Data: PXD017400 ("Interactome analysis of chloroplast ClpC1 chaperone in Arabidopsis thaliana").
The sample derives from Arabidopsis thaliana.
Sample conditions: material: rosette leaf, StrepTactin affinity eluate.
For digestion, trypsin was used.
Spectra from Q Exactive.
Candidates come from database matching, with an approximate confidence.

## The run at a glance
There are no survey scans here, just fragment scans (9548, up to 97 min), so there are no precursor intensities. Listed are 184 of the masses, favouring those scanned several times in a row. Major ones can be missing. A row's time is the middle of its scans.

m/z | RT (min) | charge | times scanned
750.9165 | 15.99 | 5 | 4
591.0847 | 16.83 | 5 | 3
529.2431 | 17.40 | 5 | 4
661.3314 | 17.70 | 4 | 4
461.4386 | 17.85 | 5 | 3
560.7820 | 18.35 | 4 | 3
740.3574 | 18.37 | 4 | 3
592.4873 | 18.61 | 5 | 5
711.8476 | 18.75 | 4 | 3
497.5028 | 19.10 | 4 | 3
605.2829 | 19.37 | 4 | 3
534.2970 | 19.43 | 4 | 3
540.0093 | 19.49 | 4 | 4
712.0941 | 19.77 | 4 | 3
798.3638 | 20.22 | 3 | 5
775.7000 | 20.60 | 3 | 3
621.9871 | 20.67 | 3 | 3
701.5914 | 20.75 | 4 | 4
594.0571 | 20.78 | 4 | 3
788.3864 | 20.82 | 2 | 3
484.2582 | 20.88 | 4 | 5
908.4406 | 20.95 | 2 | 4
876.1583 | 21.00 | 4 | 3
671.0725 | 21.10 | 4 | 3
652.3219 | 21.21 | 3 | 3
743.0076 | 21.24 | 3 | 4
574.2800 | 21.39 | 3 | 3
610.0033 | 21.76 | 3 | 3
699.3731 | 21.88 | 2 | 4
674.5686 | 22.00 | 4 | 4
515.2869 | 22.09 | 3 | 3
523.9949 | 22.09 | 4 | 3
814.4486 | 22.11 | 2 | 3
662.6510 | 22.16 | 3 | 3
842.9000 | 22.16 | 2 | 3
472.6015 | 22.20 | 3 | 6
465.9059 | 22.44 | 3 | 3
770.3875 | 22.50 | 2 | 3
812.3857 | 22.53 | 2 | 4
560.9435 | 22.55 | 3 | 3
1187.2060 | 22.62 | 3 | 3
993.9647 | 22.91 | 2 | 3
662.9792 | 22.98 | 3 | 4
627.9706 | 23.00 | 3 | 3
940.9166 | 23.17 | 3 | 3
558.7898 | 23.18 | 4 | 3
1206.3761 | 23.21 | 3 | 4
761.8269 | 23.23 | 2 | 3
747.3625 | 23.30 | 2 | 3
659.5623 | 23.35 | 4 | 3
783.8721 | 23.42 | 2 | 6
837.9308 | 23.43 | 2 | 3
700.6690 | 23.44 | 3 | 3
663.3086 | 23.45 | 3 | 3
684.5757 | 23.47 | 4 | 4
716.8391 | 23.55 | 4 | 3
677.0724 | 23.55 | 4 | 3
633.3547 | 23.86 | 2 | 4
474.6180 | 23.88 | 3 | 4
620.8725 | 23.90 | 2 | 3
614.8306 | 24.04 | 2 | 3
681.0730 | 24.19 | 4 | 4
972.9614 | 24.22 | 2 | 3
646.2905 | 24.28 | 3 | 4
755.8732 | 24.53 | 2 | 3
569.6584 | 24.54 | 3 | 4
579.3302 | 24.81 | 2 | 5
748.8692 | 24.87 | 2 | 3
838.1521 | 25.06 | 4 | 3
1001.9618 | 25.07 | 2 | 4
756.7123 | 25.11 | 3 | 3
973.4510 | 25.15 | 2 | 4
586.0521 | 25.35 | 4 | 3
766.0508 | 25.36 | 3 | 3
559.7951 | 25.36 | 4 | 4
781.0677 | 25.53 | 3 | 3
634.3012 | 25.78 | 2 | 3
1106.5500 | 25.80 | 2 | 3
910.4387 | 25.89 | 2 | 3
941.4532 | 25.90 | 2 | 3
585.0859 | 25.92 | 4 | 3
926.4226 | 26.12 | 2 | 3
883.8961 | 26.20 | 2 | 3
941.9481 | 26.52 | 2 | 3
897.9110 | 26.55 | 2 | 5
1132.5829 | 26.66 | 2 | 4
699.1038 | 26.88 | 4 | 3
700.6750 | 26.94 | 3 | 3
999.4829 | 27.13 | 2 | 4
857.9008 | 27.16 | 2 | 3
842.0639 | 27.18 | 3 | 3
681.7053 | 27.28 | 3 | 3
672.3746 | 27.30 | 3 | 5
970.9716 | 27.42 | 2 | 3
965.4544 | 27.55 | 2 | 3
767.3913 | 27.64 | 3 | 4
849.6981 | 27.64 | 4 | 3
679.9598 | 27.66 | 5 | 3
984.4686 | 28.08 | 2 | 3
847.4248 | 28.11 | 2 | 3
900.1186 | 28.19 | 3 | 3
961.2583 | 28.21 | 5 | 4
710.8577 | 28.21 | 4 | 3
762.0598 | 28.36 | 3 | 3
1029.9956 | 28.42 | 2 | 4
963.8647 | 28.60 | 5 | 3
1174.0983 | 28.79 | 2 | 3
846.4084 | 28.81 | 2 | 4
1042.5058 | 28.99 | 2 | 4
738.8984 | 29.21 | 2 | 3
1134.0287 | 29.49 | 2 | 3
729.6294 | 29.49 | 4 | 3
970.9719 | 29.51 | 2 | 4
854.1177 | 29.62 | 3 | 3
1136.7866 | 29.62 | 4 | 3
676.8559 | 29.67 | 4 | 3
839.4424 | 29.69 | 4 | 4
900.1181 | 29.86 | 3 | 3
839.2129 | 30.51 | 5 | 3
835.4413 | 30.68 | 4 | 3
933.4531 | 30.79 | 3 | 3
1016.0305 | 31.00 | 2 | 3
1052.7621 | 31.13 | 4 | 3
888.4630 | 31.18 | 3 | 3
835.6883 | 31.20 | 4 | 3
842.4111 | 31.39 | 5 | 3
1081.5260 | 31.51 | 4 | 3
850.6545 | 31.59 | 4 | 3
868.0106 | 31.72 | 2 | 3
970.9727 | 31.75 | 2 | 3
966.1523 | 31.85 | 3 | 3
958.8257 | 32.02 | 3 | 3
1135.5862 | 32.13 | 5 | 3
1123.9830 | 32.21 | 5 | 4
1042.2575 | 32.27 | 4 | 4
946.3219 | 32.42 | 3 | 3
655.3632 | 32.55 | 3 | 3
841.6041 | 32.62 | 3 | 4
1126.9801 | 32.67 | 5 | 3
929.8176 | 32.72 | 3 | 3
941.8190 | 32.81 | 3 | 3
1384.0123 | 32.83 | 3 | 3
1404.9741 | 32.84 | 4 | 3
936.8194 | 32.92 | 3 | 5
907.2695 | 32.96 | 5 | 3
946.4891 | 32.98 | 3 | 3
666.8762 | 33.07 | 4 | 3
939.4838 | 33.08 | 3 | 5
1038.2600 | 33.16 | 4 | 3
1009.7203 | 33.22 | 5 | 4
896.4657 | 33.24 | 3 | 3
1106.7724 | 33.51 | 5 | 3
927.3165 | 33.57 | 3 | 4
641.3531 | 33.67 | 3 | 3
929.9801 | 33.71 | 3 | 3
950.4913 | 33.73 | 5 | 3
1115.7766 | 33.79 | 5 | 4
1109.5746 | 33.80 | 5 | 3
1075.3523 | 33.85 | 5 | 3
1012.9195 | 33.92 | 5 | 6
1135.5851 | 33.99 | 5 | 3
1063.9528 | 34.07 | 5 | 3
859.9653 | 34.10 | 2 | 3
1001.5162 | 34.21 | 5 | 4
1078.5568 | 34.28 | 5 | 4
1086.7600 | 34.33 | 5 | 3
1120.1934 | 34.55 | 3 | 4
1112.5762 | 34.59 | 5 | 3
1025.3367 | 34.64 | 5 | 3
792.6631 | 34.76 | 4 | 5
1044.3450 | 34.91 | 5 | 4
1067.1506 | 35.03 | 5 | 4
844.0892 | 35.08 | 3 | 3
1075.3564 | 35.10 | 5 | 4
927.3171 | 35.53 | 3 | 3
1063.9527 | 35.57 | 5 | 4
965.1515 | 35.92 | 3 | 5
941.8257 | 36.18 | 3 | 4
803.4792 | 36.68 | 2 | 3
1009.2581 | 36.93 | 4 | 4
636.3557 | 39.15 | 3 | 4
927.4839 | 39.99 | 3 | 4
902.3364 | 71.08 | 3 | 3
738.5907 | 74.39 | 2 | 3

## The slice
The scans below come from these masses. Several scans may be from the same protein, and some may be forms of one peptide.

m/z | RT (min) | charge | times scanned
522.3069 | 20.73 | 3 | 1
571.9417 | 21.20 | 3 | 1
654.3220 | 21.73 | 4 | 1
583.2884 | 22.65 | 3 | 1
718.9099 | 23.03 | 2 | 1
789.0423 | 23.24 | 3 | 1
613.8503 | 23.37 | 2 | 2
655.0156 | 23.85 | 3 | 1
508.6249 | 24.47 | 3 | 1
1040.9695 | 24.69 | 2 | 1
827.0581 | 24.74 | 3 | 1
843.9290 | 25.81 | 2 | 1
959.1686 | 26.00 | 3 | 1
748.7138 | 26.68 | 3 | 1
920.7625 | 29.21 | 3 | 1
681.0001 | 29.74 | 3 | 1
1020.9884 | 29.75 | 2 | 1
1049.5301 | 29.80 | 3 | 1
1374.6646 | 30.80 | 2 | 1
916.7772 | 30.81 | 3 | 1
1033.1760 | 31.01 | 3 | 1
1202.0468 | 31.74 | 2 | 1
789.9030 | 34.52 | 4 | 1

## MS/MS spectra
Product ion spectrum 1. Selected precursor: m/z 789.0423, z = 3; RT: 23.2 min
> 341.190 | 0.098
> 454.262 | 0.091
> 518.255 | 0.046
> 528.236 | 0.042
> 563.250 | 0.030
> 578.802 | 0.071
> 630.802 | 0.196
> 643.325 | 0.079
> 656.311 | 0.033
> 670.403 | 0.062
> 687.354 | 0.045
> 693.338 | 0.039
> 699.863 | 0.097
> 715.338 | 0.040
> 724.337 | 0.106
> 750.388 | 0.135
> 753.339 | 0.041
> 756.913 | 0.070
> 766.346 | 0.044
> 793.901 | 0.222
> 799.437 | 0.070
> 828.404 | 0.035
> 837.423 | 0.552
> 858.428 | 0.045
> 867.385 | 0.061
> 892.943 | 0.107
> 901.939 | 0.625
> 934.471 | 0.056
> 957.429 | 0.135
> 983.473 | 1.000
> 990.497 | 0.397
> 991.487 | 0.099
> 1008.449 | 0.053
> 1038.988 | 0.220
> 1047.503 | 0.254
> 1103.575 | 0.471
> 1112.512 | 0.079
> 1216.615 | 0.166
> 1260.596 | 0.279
Peak labels:
y(16)(2+) 983.473
y(15)(2+) 901.939
y(14)(2+) 837.423
y(17)(2+) 1047.503
y(13)(2+) 793.901
y(17)-NH3(2+) 1038.988
y(12)(2+) 750.388
y(15)-H2O(2+) 892.943
y(11)(2+) 699.863
y(10)(2+) 643.325
y(9)(2+) 578.802
y(6) 799.437
y(5) 670.403
y(14)-H2O(2+) 828.404
b(5) 563.250
Peptide call: AAEQYESSTIEEIDEPRLER
Confidence: almost certain, 99%
Source protein: NADPH-dependent aldehyde reductase 1, chloroplastic (ChlADR1, Q9FZ42)

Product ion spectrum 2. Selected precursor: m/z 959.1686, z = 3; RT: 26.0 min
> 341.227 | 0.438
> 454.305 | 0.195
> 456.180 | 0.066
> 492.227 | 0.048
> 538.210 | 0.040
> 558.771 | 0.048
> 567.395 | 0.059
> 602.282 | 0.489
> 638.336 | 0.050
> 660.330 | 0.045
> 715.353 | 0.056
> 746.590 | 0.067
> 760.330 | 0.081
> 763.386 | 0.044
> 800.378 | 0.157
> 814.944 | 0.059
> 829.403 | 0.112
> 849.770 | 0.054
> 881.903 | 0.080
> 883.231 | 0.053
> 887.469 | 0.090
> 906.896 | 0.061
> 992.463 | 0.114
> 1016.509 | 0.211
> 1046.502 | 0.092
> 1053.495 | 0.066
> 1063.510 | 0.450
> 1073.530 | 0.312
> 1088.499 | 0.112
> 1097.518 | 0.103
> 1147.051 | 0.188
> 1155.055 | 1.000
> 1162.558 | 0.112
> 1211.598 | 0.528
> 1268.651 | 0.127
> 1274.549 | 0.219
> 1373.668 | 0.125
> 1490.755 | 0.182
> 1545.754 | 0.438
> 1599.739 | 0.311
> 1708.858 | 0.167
Peak labels:
y(21)(2+) 1155.055
y(22)(2+) 1211.598
y(5) 602.282
y(9) 1063.510
y(14) 1545.754
y(20)(2+) 1073.530
y(19)(2+) 1016.509
b(4) 454.305
y(12)-H2O 1373.668
y(8) 992.463
y(10) 1162.558
y(7) 829.403
b(5) 567.395
y(6) 715.353
Peptide call: VIQLIYNSGDVKGPQTVAYNLPNDEK
Confidence: highly likely, 90%
Source protein: Nudix hydrolase 3 (NUDT3, Q8L831)

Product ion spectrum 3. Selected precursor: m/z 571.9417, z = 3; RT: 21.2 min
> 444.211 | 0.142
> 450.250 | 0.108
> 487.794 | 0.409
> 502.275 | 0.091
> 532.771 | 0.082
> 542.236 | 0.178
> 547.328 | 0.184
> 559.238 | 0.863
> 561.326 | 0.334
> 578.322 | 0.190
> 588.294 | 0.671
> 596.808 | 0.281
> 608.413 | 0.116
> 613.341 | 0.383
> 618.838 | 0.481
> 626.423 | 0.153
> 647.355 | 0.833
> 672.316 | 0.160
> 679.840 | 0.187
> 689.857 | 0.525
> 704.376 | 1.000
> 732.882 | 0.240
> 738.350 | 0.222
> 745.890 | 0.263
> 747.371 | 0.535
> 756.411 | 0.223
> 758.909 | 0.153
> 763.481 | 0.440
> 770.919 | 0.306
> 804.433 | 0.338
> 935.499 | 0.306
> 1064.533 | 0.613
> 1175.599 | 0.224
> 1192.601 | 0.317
Peak labels:
y(9)-NH3(2+) 588.294
y(8) 1064.533
y(12)(2+) 747.371
y(11)(2+) 689.857
y(4)-NH3 561.326
y(9) 1192.601
y(7) 935.499
y(9)(2+) 596.808
internal-SVQE 444.211
y(3) 450.250
y(8)(2+) 532.771
Peptide call: GYDSVQEEDLKQFR
Confidence: highly likely, 90%
Source protein: Transketolase-1, chloroplastic (TKL-1, Q8RWV0)

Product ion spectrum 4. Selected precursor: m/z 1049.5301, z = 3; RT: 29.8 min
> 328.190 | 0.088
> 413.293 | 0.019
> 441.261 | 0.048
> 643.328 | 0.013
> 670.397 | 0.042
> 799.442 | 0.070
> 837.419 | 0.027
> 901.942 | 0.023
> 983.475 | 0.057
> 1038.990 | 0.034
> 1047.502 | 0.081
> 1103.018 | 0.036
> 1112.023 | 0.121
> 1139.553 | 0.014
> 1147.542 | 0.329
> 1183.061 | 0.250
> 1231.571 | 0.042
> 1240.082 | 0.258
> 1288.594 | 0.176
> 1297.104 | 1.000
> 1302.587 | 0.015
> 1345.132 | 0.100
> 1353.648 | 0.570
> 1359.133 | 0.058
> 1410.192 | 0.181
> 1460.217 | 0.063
Relative to scan 1, this peptide measures about 781.46 Da heavier. Recurring here: that scan's y(5), y(6), y(10)(2+), y(14)(2+), y(15)(2+), y(16)(2+) and y(17)(2+).
Peak labels:
y(22)(2+) 1297.104
y(23)(2+) 1353.648
y(19)(2+) 1147.542
y(21)(2+) 1240.082
y(20)(2+) 1183.061
y(24)(2+) 1410.192
y(22)-NH3(2+) 1288.594
y(18)(2+) 1112.023
y(23)-NH3(2+) 1345.132
b(3) 328.190
y(17)(2+) 1047.502
y(6) 799.442
y(16)(2+) 983.475
y(21)-NH3(2+) 1231.571
y(5) 670.397
y(18)-H2O(2+) 1103.018
y(17)-NH3(2+) 1038.990
y(14)(2+) 837.419
y(15)(2+) 901.942
y(10)(2+) 643.328
Peptide call: IDVLINNAAEQYESSTIEEIDEPRLER
Confidence: highly likely, 90%
Source protein: NADPH-dependent aldehyde reductase 1, chloroplastic (ChlADR1, Q9FZ42)

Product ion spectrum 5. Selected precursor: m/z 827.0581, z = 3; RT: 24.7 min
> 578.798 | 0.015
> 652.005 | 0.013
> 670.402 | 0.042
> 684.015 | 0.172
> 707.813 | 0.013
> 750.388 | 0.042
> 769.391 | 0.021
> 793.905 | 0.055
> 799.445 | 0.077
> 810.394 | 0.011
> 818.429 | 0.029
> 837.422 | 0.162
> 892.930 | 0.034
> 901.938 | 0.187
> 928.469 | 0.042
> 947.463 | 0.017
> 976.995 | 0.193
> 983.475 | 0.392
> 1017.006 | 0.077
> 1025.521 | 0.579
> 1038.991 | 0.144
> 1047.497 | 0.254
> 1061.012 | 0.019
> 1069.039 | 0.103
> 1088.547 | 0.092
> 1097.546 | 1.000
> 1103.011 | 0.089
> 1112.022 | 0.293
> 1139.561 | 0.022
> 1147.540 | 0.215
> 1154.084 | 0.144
Compared with scan 1, this peptide measures about 114.05 Da heavier. The peaks in common include that scan's y(6), y(9)(2+), y(12)(2+), y(13)(2+), y(14)(2+), y(15)(2+), y(16)(2+) and y(17)(2+).
Peak labels:
y(16)(2+) 983.475
y(18)(2+) 1112.022
y(17)(2+) 1047.497
y(19)(2+) 1147.540
y(15)(2+) 901.938
y(14)(2+) 837.422
y(17)-NH3(2+) 1038.991
y(18)-H2O(2+) 1103.011
y(6) 799.445
y(13)(2+) 793.905
y(5) 670.402
y(12)(2+) 750.388
y(15)-H2O(2+) 892.930
y(9)-NH3 1139.561
y(9)(2+) 578.798
Peptide call: NAAEQYESSTIEEIDEPRLER
Confidence: almost certain, 99%
Source protein: NADPH-dependent aldehyde reductase 1, chloroplastic (ChlADR1, Q9FZ42)

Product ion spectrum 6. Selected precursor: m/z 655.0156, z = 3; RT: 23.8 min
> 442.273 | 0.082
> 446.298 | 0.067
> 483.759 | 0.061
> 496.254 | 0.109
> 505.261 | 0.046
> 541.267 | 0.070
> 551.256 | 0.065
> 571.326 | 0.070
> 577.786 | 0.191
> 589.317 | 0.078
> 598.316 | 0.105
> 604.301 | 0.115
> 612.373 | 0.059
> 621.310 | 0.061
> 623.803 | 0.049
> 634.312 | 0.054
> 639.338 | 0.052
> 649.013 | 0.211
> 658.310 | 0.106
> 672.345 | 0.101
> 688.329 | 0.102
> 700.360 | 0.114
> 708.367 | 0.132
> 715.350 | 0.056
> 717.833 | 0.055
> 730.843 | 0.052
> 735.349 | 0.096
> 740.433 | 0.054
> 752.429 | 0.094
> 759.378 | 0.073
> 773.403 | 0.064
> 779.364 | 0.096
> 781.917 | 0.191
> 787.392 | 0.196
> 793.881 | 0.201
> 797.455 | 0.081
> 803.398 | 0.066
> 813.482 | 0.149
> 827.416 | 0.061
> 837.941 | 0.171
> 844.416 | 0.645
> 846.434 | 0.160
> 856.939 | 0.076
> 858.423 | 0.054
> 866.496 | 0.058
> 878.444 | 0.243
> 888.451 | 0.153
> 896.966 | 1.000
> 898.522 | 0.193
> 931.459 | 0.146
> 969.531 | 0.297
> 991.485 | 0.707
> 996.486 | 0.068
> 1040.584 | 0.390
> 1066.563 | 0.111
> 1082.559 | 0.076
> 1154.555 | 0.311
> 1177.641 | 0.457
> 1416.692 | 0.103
Peak labels:
y(16)(2+) 896.966
y(11) 1177.641
y(10) 1040.584
y(9) 969.531
parent-H2O(3+) 649.013
b(15)-H2O(2+) 793.881
y(14)(2+) 781.917
y(15)-NH3(2+) 837.941
y(15)(2+) 846.434
y(16)-NH3(2+) 888.451
b(6) 658.310
y(16)(3+) 598.316
y(7) 797.455
y(11)(2+) 589.317
b(14)(2+) 759.378
y(4) 446.298
y(14)-NH3(2+) 773.403
y(6) 740.433
Peptide call: GLTEEQKHAATGFFSVIK
Confidence: almost certain, 99%
Source protein: Nudix hydrolase 3 (NUDT3, Q8L831)

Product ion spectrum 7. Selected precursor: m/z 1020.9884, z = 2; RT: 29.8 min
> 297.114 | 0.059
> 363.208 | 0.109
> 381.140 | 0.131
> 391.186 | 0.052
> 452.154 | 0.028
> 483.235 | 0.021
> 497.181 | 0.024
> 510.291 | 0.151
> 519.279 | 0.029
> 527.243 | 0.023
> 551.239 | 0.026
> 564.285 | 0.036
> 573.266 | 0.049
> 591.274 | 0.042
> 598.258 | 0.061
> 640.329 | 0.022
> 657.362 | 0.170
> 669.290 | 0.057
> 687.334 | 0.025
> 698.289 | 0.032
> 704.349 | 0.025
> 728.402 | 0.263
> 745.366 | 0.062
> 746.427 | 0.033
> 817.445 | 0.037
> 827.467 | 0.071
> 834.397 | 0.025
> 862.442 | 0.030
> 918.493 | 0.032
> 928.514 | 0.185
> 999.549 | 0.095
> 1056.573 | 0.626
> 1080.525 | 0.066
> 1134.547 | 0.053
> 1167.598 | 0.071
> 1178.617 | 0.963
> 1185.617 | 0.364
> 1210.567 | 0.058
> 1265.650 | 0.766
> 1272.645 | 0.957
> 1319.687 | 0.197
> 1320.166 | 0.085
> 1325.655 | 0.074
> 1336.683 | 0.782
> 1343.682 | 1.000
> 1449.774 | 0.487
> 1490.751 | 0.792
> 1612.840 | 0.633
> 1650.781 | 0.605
Peak labels:
y(13) 1343.682
y(12) 1272.645
y(14) 1490.751
y(10) 1056.573
y(15) 1650.781
y(11) 1185.617
y(6) 728.402
y(8) 928.514
y(5) 657.362
y(4) 510.291
y(9) 999.549
y(7) 827.467
y(11)-H2O 1167.598
b(6) 698.289
y(5)-NH3 640.329
Peptide call: AVGYC(+57.02)FASEGATVAFTYVK
Confidence: almost certain, 99%
Source protein: NADPH-dependent aldehyde reductase 1, chloroplastic (ChlADR1, Q9FZ42)

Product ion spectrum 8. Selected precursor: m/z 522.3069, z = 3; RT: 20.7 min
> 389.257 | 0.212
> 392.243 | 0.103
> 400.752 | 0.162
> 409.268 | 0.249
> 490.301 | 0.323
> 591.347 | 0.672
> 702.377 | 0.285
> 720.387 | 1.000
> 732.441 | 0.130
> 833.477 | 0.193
Peak labels:
y(6) 720.387
y(5) 591.347
y(4) 490.301
y(6)-H2O 702.377
y(3) 389.257
y(7) 833.477
b(6) 732.441
Peptide call: KIKFNTLETTLTR
Confidence: highly likely, 90%
Source protein: 12S seed storage protein CRC (CRC, Q96318)

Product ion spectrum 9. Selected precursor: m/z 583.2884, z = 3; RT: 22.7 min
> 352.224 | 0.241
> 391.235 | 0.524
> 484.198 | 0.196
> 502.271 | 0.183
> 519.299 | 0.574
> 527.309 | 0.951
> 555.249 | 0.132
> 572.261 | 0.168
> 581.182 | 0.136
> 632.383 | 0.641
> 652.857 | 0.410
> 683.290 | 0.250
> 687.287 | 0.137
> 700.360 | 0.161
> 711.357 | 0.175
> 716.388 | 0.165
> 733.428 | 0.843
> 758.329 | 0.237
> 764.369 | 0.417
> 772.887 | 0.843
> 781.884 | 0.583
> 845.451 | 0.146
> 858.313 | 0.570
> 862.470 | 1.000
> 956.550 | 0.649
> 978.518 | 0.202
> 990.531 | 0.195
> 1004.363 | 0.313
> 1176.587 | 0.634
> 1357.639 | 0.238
Peak labels:
y(7) 862.470
y(6) 733.428
y(13)-H2O(2+) 772.887
y(5) 632.383
y(10) 1176.587
y(13)(2+) 781.884
y(4) 519.299
y(3) 391.235
y(11)(2+) 652.857
b(12) 1357.639
b(7) 758.329
y(8) 990.531
y(4)-NH3 502.271
b(5) 572.261
y(6)-NH3 716.388
y(7)-NH3 845.451
b(6) 687.287
b(5)-NH3 555.249
Peptide call: GQEEKDAQETLQMLK
Confidence: almost certain, 99%
Source protein: NADPH-dependent aldehyde reductase 1, chloroplastic (ChlADR1, Q9FZ42)

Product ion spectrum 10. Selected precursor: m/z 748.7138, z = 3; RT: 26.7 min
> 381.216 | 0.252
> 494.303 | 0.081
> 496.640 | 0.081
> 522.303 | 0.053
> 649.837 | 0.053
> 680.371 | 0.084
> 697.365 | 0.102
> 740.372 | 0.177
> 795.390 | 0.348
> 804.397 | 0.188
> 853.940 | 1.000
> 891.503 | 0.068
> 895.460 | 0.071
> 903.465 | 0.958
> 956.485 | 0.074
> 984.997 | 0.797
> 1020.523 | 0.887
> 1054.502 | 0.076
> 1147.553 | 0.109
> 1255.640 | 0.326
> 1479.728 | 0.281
Peak labels:
y(14)(2+) 853.940
y(15)(2+) 903.465
y(17)(2+) 1020.523
y(16)(2+) 984.997
y(13)-H2O(2+) 795.390
y(10) 1255.640
y(12) 1479.728
y(3) 381.216
y(13)(2+) 804.397
y(12)(2+) 740.372
y(5) 680.371
y(4) 494.303
y(7) 956.485
Peptide call: GFAYVVQSHGNKFEWISFK
Confidence: almost certain, 99%
Source protein: 12S seed storage protein CRC (CRC, Q96318)

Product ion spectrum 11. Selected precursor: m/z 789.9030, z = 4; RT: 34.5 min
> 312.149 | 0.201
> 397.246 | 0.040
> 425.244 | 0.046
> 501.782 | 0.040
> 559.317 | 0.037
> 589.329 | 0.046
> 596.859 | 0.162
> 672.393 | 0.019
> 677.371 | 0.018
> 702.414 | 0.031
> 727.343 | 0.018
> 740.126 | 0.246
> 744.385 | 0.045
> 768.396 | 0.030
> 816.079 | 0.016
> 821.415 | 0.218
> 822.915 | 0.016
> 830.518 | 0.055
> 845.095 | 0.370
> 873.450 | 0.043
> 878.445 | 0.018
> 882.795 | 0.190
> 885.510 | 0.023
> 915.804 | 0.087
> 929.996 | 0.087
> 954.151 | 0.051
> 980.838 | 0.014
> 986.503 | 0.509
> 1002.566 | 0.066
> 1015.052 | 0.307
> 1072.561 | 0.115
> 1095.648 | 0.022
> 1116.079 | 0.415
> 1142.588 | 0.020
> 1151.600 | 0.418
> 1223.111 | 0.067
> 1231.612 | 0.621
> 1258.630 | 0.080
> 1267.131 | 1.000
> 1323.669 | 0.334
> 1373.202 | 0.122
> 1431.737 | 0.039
Peak labels:
y(23)(2+) 1267.131
y(22)(2+) 1231.612
y(27)(3+) 986.503
y(21)(2+) 1151.600
y(20)(2+) 1116.079
y(23)(3+) 845.095
y(24)(2+) 1323.669
y(18)(2+) 1015.052
y(27)(4+) 740.126
y(22)(3+) 821.415
y(24)(3+) 882.795
y(25)(2+) 1373.202
y(19)(2+) 1072.561
y(25)(3+) 915.804
y(16)(2+) 929.996
y(23)-NH3(2+) 1258.630
y(22)-NH3(2+) 1223.111
y(9) 1002.566
y(7) 830.518
y(26)(3+) 954.151
y(5) 589.329
y(20)(3+) 744.385
y(15)(2+) 873.450
y(9)(2+) 501.782
y(6) 702.414
y(21)-H2O(2+) 1142.588
b(7)-H2O 677.371
Peptide call: AQPDVIAC(+57.02)ASDGILTRLEEDGDKLTEALR
Confidence: almost certain, 99%
Source protein: peroxidase (AT9943_LOCUS19928, A0A7G2FAV7)

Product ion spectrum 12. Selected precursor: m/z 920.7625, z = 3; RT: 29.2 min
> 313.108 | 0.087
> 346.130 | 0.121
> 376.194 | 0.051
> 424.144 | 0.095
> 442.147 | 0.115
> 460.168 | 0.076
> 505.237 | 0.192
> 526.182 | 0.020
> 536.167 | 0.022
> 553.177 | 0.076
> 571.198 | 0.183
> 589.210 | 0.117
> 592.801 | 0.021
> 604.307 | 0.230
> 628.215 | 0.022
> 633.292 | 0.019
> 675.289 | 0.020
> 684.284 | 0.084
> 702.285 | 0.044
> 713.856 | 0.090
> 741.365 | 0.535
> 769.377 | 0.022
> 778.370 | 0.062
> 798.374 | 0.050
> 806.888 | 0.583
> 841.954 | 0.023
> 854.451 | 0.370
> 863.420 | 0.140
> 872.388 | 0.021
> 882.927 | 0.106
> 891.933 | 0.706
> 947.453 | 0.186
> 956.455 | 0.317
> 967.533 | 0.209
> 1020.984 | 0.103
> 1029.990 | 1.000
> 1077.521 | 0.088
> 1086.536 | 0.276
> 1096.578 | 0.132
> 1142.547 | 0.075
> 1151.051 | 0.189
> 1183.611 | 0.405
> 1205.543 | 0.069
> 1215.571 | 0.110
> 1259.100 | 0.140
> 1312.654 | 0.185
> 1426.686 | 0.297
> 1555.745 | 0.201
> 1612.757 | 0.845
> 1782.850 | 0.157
Peak labels:
y(18)(2+) 1029.990
y(14) 1612.757
y(16)(2+) 891.933
y(14)(2+) 806.888
y(6) 741.365
y(10) 1183.611
y(7) 854.451
y(17)(2+) 956.455
y(12) 1426.686
y(19)(2+) 1086.536
y(5) 604.307
y(8) 967.533
y(13) 1555.745
y(4) 505.237
y(20)(2+) 1151.051
y(17)-H2O(2+) 947.453
y(11) 1312.654
b(5)-H2O 571.198
y(16) 1782.850
y(15)(2+) 863.420
y(22)(2+) 1259.100
y(9) 1096.578
b(5) 589.210
y(21)(2+) 1215.571
y(16)-H2O(2+) 882.927
y(18)-H2O(2+) 1020.984
y(12)(2+) 713.856
y(19)-H2O(2+) 1077.521
b(6)-H2O 684.284
b(4) 460.168
y(20)-NH3(2+) 1142.547
b(11) 1205.543
y(13)(2+) 778.370
y(3) 376.194
y(14)-NH3(2+) 798.374
b(6) 702.285
y(13)-H2O(2+) 769.377
Peptide call: ENSEEIFEGIGENESEILHVENSR
Confidence: almost certain, 99%
Source protein: peroxidase (AT9943_LOCUS19928, A0A7G2FAV7)

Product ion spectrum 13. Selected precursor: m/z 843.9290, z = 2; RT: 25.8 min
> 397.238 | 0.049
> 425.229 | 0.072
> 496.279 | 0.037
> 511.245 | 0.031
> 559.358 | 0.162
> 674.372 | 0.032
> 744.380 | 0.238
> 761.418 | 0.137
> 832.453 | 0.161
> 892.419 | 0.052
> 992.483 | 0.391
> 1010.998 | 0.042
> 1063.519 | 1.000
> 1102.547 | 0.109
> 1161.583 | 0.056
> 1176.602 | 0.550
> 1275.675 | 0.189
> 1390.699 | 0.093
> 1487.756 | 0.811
Peak labels:
y(10) 1063.519
y(14) 1487.756
y(11) 1176.602
y(9) 992.483
y(14)(2+) 744.380
y(12) 1275.675
y(5) 559.358
y(8) 832.453
y(7) 761.418
y(13) 1390.699
internal-PDVIA 496.279
b(5) 511.245
Peptide call: AQPDVIAC(+57.02)ASDGILTR
Confidence: almost certain, 99%
Source protein: peroxidase (AT9943_LOCUS19928, A0A7G2FAV7)

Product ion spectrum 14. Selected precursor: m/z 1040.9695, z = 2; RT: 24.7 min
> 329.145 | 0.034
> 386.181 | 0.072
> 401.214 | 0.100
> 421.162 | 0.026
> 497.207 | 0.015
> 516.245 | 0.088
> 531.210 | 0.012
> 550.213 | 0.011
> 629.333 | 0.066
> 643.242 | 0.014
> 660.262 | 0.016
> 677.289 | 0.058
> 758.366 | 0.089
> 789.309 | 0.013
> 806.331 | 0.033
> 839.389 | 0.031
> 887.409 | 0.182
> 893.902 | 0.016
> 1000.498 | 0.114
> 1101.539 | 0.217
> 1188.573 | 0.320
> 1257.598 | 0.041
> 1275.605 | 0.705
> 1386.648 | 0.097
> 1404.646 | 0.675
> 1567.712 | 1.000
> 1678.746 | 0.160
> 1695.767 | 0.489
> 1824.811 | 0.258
Peak labels:
y(13) 1567.712
y(11) 1275.605
y(12) 1404.646
y(14) 1695.767
y(10) 1188.573
y(15) 1824.811
y(9) 1101.539
y(7) 887.409
y(14)-NH3 1678.746
y(8) 1000.498
y(3) 401.214
y(12)-H2O 1386.648
y(6) 758.366
y(4) 516.245
b(6) 677.289
y(11)-H2O 1257.598
internal-AEQ 329.145
b(7) 806.331
y(14)-H2O(2+) 839.389
b(6)-NH3 660.262
b(7)-NH3 789.309
internal-EQYE 550.213
Peptide call: NAAEQYESSTIEEIDEPR
Confidence: almost certain, 99%
Source protein: NADPH-dependent aldehyde reductase 1, chloroplastic (ChlADR1, Q9FZ42)

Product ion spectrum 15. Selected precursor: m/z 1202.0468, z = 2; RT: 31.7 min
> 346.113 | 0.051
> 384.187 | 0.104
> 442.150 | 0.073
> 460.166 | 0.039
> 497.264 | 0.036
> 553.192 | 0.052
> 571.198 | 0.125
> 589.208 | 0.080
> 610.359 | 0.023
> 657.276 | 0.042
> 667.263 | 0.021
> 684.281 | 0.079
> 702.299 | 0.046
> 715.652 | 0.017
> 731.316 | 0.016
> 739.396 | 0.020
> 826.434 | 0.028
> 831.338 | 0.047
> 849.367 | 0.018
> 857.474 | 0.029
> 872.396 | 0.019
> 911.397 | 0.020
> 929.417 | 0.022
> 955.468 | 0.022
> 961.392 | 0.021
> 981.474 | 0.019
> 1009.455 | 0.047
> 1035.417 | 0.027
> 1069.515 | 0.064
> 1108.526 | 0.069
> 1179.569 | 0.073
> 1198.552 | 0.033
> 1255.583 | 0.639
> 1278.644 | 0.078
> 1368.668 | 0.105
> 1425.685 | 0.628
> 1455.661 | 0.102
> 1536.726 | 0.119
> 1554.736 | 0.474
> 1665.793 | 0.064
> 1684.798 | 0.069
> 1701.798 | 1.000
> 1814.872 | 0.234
Compared with scan 12, the neutral mass is about 357.19 Da lighter. Recurring here: scan 12's b(4), b(5) and b(6). Shifted by that mass: that scan's y(6) to 384.187 (y(3) here), y(7) to 497.264 (y(4) here), y(8) to 610.359 (y(5) here), y(9) to 739.396 (y(6) here), y(10) to 826.434 (y(7) here).
Peak labels:
y(15) 1701.798
y(11) 1255.583
y(13) 1425.685
y(14) 1554.736
y(16) 1814.872
b(5)-H2O 571.198
y(14)-H2O 1536.726
y(12) 1368.668
y(3) 384.187
b(5) 589.208
b(6)-H2O 684.281
b(4)-H2O 442.150
y(15)-NH3 1684.798
y(9) 1069.515
b(7)-H2O 831.338
b(6) 702.299
b(4) 460.166
y(4) 497.264
y(10) 1198.552
y(7) 826.434
b(9) 1035.417
y(5) 610.359
y(8) 955.468
b(8)-NH3 961.392
y(6) 739.396
b(7) 849.367
Peptide call: ENSEEIFEGIGENESEILHVE
Confidence: almost certain, 99%
Source protein: peroxidase (AT9943_LOCUS19928, A0A7G2FAV7)

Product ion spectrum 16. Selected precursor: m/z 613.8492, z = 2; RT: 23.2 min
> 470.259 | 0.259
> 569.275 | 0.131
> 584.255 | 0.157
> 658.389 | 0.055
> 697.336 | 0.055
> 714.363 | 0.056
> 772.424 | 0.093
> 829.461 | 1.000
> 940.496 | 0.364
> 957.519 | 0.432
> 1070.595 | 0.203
Peak labels:
y(8) 829.461
y(9) 957.519
y(9)-NH3 940.496
y(10) 1070.595
y(7) 772.424
y(6) 658.389
Peptide call: GVLQGNAMVLPK
Confidence: highly likely, 90%
Source protein: 12S seed storage protein CRC (CRC, Q96318)

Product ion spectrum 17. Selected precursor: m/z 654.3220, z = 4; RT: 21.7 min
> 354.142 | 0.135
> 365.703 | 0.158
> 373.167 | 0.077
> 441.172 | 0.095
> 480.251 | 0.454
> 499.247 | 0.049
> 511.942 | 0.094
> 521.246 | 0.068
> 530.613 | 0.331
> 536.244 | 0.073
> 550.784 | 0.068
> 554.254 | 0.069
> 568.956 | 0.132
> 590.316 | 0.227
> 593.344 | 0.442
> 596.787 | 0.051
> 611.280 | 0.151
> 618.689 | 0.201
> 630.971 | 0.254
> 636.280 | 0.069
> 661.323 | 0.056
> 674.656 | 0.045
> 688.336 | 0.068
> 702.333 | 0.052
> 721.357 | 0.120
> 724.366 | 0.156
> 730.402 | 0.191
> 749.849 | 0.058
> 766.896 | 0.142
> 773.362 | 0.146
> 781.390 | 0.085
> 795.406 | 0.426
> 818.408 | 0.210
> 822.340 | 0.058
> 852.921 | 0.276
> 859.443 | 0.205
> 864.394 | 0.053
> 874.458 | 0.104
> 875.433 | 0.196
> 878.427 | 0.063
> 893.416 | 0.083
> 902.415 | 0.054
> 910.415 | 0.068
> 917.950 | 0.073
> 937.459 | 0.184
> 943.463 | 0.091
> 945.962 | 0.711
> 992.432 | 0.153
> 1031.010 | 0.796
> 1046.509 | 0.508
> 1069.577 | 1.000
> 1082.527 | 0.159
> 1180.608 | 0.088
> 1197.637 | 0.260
Peak labels:
y(9) 1069.577
y(19)(2+) 1031.010
y(17)(2+) 945.962
y(4) 480.251
y(5) 593.344
y(14)(2+) 795.406
y(14)(3+) 530.613
y(15)(2+) 852.921
y(10) 1197.637
y(17)(3+) 630.971
y(10)-H2O(2+) 590.316
y(7) 859.443
y(6) 730.402
y(17)-NH3(2+) 937.459
y(6)(2+) 365.703
b(7) 724.366
b(6) 611.280
b(15)(2+) 773.362
y(13)(2+) 766.896
b(3) 354.142
y(15)(3+) 568.956
b(4) 441.172
y(10)-NH3 1180.608
b(8) 781.390
b(5)-H2O 536.244
b(5) 554.254
b(9) 910.415
b(17)(2+) 878.427
b(19)(3+) 674.656
Peptide call: THDSIGLGEDGPTHQPIEHIASFR
Confidence: almost certain, 99%
Source protein: Transketolase-1, chloroplastic (TKL-1, Q8RWV0)

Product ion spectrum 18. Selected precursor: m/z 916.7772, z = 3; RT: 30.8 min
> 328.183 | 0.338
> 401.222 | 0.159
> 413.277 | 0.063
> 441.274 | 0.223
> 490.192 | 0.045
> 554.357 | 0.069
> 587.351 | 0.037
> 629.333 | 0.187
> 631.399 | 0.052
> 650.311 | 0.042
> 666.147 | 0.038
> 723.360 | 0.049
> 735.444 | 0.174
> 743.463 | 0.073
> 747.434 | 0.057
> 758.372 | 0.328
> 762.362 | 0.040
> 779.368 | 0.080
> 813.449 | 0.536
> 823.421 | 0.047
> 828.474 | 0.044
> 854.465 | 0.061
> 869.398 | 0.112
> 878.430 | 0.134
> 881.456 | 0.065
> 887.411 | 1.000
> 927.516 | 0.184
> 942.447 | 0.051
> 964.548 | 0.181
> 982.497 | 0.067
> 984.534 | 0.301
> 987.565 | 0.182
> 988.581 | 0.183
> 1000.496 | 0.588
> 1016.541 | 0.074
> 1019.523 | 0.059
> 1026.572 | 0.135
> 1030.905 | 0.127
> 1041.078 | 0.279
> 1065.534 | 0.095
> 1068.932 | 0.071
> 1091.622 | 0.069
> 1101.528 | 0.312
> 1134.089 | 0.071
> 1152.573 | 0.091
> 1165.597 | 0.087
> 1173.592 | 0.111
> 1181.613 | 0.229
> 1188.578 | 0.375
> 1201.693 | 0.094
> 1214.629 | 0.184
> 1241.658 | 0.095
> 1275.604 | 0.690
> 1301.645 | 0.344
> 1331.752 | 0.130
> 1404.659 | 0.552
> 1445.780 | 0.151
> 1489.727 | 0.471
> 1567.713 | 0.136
Compared with scan 14, the neutral mass is about 667.39 Da heavier. Shared peaks include scan 14's y(6), y(7), y(8), y(9), y(10), y(11), y(12) and y(13).
Peak labels:
y(7) 887.411
y(11) 1275.604
y(8) 1000.496
y(12) 1404.659
y(10) 1188.578
b(3) 328.183
y(6) 758.372
y(9) 1101.528
b(11) 1181.613
b(4) 441.274
y(5) 629.333
y(3) 401.222
y(13) 1567.713
y(7)-H2O 869.398
b(5) 554.357
y(8)-H2O 982.497
a(4) 413.277
Peptide call: IDVLINNAAEQYESSTIEEIDEPR
Confidence: almost certain, 99%
Source protein: NADPH-dependent aldehyde reductase 1, chloroplastic (ChlADR1, Q9FZ42)

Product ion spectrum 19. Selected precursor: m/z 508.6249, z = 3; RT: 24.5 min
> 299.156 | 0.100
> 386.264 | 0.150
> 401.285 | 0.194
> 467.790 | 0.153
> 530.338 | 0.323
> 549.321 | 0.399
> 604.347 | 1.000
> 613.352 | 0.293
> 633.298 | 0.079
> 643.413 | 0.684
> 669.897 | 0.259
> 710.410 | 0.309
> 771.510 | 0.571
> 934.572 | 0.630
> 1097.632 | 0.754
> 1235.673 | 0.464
Peak labels:
y(9)-H2O(2+) 604.347
y(8) 1097.632
y(5) 643.413
y(7) 934.572
y(6) 771.510
y(8)(2+) 549.321
y(9)(2+) 613.352
y(10)(2+) 669.897
y(3) 401.285
y(7)(2+) 467.790
Peptide call: NAIQYYKLEIIR
Confidence: almost certain, 99%
Source protein: peroxidase (AT9943_LOCUS19928, A0A7G2FAV7)

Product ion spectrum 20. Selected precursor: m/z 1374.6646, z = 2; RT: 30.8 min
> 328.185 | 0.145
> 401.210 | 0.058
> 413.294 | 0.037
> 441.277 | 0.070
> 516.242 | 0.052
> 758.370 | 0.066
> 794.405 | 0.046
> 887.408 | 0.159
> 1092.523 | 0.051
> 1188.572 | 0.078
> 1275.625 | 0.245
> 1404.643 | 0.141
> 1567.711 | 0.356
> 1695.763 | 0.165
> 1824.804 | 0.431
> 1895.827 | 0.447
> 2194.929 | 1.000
The same neutral mass as scan 18, in a different charge state and at about the same time. Recurring here: scan 18's b(3), b(4), y(6), y(7), y(10), y(12) and y(13).
Peak labels:
y(16) 1895.827
y(15) 1824.804
y(13) 1567.711
y(14) 1695.763
y(7) 887.408
b(3) 328.185
y(12) 1404.643
y(10) 1188.572
b(4) 441.277
y(6) 758.370
y(3) 401.210
y(4) 516.242
Peptide call: IDVLINNAAEQYESSTIEEIDEPR
Confidence: almost certain, 99%
Source protein: NADPH-dependent aldehyde reductase 1, chloroplastic (ChlADR1, Q9FZ42)

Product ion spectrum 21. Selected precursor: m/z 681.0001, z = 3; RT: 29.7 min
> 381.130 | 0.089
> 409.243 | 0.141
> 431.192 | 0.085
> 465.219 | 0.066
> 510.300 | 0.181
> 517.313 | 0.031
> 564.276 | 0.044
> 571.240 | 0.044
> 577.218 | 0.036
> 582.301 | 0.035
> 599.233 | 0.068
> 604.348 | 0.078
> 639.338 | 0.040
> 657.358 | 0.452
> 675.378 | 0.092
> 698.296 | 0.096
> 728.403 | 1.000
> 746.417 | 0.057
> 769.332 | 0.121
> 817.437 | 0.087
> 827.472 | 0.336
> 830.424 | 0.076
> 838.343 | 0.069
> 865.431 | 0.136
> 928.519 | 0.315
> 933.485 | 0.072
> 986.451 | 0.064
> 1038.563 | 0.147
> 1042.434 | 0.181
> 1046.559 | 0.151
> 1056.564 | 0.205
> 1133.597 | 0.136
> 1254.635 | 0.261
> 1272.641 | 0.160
Same neutral mass as scan 7, in a different charge state and at about the same time. Recurring here: that scan's b(6), y(4), y(5), y(6), y(7), y(8), y(10) and y(12).
Peak labels:
y(6) 728.403
y(5) 657.358
y(7) 827.472
y(8) 928.519
y(12)-H2O 1254.635
y(10) 1056.564
b(10) 1042.434
y(4) 510.300
y(12) 1272.641
y(10)-H2O 1038.563
y(3) 409.243
b(7) 769.332
b(6) 698.296
b(8)-H2O 838.343
y(5)-H2O 639.338
Peptide call: AVGYC(+57.02)FASEGATVAFTYVK
Confidence: highly likely, 90%
Source protein: NADPH-dependent aldehyde reductase 1, chloroplastic (ChlADR1, Q9FZ42)

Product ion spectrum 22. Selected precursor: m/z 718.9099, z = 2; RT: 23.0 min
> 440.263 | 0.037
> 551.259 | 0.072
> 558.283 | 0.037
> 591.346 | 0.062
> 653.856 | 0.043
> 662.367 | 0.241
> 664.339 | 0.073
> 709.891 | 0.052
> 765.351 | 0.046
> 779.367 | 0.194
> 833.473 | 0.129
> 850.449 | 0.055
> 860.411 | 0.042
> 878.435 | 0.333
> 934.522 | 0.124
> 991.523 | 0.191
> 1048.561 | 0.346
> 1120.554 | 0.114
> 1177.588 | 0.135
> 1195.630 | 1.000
Peak labels:
y(10) 1195.630
b(9) 1048.561
y(11)(2+) 662.367
y(7) 833.473
y(8) 934.522
y(5) 591.346
y(11)-NH3(2+) 653.856
Peptide call: IKFNTLETTLTR
Confidence: almost certain, 99%
Source protein: 12S seed storage protein CRC (CRC, Q96318)

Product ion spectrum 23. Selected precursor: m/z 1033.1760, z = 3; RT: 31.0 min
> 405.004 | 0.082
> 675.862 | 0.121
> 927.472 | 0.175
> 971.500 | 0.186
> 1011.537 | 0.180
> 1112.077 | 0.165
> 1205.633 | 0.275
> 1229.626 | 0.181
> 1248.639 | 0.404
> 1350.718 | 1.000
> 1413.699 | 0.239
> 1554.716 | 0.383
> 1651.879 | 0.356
Peak labels:
y(11) 1350.718
y(22)(2+) 1248.639
y(14) 1651.879
y(8) 1011.537
y(20)(2+) 1112.077
y(11)(2+) 675.862
Peptide call: (+42.01)-M(+15.99)EPVSSWGNTSLVSVDPEIHDLIEKEK
Confidence: about even, 60%
Source protein: Serine hydroxymethyltransferase 4 (SHM4, O23254), if the peptide is right

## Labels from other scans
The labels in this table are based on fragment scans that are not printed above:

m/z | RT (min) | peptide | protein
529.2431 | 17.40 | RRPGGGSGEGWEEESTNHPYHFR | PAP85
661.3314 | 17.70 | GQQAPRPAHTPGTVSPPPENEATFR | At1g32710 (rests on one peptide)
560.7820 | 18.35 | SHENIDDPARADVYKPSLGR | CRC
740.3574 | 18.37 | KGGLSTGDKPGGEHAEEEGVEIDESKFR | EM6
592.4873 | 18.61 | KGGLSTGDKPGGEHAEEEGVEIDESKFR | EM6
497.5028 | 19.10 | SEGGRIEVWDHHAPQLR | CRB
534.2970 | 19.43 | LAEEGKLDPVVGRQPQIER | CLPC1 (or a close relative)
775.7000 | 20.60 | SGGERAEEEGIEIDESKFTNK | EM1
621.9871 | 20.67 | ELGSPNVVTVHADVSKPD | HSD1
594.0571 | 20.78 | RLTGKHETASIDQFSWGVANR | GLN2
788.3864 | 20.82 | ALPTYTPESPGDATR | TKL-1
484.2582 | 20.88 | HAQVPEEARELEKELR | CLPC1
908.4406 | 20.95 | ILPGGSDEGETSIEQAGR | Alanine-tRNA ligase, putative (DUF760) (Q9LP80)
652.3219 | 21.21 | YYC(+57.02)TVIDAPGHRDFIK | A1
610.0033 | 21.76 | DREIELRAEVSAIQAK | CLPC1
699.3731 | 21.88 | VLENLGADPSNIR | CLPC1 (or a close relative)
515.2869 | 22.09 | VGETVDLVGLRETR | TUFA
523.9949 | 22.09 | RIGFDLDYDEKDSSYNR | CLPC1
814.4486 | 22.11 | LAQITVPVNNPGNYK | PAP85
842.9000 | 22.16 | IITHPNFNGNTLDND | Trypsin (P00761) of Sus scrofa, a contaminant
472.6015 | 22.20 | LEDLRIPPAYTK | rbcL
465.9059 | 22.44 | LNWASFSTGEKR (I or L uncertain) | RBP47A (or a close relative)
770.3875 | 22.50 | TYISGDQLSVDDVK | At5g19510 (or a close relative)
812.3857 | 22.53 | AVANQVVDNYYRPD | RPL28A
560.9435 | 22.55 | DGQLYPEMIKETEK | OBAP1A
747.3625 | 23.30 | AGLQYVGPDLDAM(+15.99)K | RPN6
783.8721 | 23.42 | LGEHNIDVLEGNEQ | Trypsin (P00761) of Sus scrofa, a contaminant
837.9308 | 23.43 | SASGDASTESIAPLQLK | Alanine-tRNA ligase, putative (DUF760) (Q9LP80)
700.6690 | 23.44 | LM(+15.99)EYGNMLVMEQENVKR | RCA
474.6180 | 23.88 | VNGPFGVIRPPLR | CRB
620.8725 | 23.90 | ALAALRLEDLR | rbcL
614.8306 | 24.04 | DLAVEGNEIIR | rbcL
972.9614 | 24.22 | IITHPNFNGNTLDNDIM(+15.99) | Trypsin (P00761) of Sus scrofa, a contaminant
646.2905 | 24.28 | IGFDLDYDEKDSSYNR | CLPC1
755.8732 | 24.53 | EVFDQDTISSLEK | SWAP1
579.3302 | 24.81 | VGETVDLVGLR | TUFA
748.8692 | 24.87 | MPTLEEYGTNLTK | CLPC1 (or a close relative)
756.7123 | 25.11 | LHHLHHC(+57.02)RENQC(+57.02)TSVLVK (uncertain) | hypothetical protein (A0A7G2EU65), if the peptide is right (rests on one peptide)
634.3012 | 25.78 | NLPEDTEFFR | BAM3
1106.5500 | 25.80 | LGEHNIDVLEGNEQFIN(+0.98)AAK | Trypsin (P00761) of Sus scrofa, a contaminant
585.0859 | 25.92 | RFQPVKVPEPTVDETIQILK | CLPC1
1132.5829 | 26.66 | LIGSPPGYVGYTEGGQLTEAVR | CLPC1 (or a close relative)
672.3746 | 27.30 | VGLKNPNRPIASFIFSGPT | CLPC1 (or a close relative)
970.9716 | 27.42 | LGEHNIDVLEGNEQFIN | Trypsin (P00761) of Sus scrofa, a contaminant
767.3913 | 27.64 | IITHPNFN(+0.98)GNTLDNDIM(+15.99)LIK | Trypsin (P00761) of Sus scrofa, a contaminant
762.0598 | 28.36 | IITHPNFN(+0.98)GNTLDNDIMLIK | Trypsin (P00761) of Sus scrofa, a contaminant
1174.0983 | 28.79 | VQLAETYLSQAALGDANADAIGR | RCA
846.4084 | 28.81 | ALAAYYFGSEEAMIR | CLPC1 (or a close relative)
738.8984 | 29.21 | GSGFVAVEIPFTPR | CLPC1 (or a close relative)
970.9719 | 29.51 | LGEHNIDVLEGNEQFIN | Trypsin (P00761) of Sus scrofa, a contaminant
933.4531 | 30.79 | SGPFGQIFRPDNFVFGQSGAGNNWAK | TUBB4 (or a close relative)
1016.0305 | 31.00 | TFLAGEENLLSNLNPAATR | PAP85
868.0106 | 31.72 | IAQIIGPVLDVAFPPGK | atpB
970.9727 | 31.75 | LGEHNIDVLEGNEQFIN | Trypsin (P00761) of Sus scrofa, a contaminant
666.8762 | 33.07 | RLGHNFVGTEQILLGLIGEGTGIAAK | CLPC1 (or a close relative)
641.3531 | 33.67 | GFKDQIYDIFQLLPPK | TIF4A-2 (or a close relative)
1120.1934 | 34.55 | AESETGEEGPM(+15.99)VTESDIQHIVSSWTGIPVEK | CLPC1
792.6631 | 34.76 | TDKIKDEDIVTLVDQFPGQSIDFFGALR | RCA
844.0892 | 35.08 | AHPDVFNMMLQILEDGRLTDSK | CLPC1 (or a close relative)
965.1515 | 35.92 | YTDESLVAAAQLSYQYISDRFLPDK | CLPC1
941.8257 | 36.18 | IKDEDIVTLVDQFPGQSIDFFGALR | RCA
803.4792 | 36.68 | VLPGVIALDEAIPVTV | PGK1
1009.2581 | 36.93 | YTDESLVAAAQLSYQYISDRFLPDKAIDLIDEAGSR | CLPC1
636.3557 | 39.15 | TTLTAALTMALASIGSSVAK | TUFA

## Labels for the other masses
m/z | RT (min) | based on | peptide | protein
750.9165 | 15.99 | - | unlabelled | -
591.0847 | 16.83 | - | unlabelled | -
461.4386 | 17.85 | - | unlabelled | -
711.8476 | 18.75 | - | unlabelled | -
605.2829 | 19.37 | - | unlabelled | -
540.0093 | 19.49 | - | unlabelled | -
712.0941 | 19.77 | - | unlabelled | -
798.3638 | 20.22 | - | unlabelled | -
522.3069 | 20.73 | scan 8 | KIKFNTLETTLTR | CRC
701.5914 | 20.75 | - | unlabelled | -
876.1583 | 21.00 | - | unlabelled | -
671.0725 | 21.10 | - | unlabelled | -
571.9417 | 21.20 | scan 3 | GYDSVQEEDLKQFR | TKL-1
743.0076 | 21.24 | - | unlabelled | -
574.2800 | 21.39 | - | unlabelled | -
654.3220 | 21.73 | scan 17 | THDSIGLGEDGPTHQPIEHIASFR | TKL-1
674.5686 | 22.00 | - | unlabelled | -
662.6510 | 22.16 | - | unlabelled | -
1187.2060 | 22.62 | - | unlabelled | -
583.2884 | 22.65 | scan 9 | GQEEKDAQETLQMLK | ChlADR1
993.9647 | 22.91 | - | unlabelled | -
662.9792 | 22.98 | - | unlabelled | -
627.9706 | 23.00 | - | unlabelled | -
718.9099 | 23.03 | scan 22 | IKFNTLETTLTR | CRC
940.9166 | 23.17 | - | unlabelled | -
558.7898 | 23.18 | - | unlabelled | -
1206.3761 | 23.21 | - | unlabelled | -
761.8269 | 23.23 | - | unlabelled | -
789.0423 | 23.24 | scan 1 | AAEQYESSTIEEIDEPRLER | ChlADR1
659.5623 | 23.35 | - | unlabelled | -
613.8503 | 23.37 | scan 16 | GVLQGNAMVLPK | CRC
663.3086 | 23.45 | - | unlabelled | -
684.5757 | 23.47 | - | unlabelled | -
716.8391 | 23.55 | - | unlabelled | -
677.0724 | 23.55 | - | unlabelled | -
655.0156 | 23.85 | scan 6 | GLTEEQKHAATGFFSVIK | NUDT3
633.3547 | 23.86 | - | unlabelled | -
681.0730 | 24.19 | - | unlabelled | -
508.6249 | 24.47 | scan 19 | NAIQYYKLEIIR | peroxidase (A0A7G2FAV7)
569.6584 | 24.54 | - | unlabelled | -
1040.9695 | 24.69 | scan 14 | NAAEQYESSTIEEIDEPR | ChlADR1
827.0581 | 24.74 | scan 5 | NAAEQYESSTIEEIDEPRLER | ChlADR1
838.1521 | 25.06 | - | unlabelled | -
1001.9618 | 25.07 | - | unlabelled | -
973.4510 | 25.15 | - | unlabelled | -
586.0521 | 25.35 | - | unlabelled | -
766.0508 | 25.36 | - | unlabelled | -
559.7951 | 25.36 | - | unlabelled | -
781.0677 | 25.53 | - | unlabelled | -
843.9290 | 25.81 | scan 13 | AQPDVIAC(+57.02)ASDGILTR | peroxidase (A0A7G2FAV7)
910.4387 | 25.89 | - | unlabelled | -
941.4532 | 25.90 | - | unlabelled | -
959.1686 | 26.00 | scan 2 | VIQLIYNSGDVKGPQTVAYNLPNDEK | NUDT3
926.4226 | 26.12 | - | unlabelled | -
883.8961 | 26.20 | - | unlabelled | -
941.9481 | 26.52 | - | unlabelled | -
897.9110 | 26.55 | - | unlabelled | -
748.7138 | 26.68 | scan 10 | GFAYVVQSHGNKFEWISFK | CRC
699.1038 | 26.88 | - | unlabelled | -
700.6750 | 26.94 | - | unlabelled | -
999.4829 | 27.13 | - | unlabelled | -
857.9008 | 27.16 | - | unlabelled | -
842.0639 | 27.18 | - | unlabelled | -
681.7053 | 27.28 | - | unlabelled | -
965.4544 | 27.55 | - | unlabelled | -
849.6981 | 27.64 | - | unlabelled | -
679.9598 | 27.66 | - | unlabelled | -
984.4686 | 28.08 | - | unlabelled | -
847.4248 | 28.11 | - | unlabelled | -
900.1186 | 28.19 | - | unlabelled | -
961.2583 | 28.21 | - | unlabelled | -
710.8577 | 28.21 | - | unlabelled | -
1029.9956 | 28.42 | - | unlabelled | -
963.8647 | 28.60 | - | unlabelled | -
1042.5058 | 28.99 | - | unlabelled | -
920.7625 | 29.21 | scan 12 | ENSEEIFEGIGENESEILHVENSR | peroxidase (A0A7G2FAV7)
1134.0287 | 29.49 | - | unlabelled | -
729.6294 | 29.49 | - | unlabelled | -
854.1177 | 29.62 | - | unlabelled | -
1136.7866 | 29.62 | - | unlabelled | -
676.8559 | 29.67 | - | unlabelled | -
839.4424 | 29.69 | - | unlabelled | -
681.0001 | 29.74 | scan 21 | AVGYC(+57.02)FASEGATVAFTYVK | ChlADR1
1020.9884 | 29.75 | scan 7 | AVGYC(+57.02)FASEGATVAFTYVK | ChlADR1
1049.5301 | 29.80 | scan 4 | IDVLINNAAEQYESSTIEEIDEPRLER | ChlADR1
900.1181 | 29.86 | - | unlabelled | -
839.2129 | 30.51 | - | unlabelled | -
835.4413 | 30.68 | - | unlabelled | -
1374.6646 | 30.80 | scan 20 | IDVLINNAAEQYESSTIEEIDEPR | ChlADR1
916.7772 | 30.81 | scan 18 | IDVLINNAAEQYESSTIEEIDEPR | ChlADR1
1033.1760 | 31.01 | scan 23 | (+42.01)-M(+15.99)EPVSSWGNTSLVSVDPEIHDLIEKEK (uncertain) | SHM4, if the peptide is right
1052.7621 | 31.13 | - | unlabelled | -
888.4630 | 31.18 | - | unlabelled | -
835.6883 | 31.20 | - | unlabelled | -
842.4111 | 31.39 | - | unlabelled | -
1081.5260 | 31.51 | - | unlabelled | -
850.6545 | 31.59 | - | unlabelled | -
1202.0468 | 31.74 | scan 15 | ENSEEIFEGIGENESEILHVE | peroxidase (A0A7G2FAV7)
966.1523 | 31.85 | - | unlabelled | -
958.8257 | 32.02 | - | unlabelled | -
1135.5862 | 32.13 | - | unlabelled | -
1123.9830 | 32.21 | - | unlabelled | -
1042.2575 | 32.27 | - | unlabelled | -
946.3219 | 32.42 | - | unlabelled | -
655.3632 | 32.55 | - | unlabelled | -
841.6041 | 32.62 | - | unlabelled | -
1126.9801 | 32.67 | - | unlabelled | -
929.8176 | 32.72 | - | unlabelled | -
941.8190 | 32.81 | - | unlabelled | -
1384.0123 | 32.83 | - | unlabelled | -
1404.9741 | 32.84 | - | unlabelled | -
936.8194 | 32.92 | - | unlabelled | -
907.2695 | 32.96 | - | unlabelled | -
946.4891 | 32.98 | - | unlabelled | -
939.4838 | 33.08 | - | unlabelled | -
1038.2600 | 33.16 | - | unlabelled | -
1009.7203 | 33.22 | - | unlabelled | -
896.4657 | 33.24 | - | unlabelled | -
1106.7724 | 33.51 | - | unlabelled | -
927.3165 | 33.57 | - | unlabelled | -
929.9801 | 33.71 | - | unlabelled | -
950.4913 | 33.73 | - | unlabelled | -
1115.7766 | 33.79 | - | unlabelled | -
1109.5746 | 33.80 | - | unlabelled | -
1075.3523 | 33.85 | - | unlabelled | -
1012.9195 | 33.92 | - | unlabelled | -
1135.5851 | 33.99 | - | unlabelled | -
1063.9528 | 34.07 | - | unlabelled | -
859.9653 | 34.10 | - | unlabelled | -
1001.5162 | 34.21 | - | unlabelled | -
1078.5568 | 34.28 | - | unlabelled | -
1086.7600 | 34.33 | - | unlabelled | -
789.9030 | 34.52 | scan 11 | AQPDVIAC(+57.02)ASDGILTRLEEDGDKLTEALR | peroxidase (A0A7G2FAV7)
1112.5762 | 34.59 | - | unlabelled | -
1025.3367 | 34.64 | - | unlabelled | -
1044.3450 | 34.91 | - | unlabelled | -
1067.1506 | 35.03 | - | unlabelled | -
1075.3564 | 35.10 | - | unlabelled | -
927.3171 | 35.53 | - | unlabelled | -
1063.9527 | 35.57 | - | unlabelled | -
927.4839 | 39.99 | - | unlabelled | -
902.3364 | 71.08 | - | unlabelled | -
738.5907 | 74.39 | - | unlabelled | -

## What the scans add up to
- Scans 1, 4, 5, 7, 9, 14, 18, 20 and 21: 7 peptides of NADPH-dependent aldehyde reductase 1, chloroplastic (ChlADR1, Q9FZ42). These scans cover residues 52-85 and 122-148 of its 288 residues.
- Scans 2 and 6: 2 peptides of Nudix hydrolase 3 (NUDT3, Q8L831). These scans cover residues 342-359 and 516-541 of its 772 residues.
- Scans 3 and 17: 2 peptides of Transketolase-1, chloroplastic (TKL-1, Q8RWV0). These scans cover residues 156-169 and 538-561 of its 741 residues.
- Scans 8, 10, 16 and 22: 4 peptides of 12S seed storage protein CRC (CRC, Q96318). These scans cover residues 385-396, 440-458 and 496-508 of its 524 residues.
- Scans 11, 12, 13, 15 and 19: 5 peptides of peroxidase (AT9943_LOCUS19928, A0A7G2FAV7). These scans cover residues 648-683 and 704-732 of its 810 residues.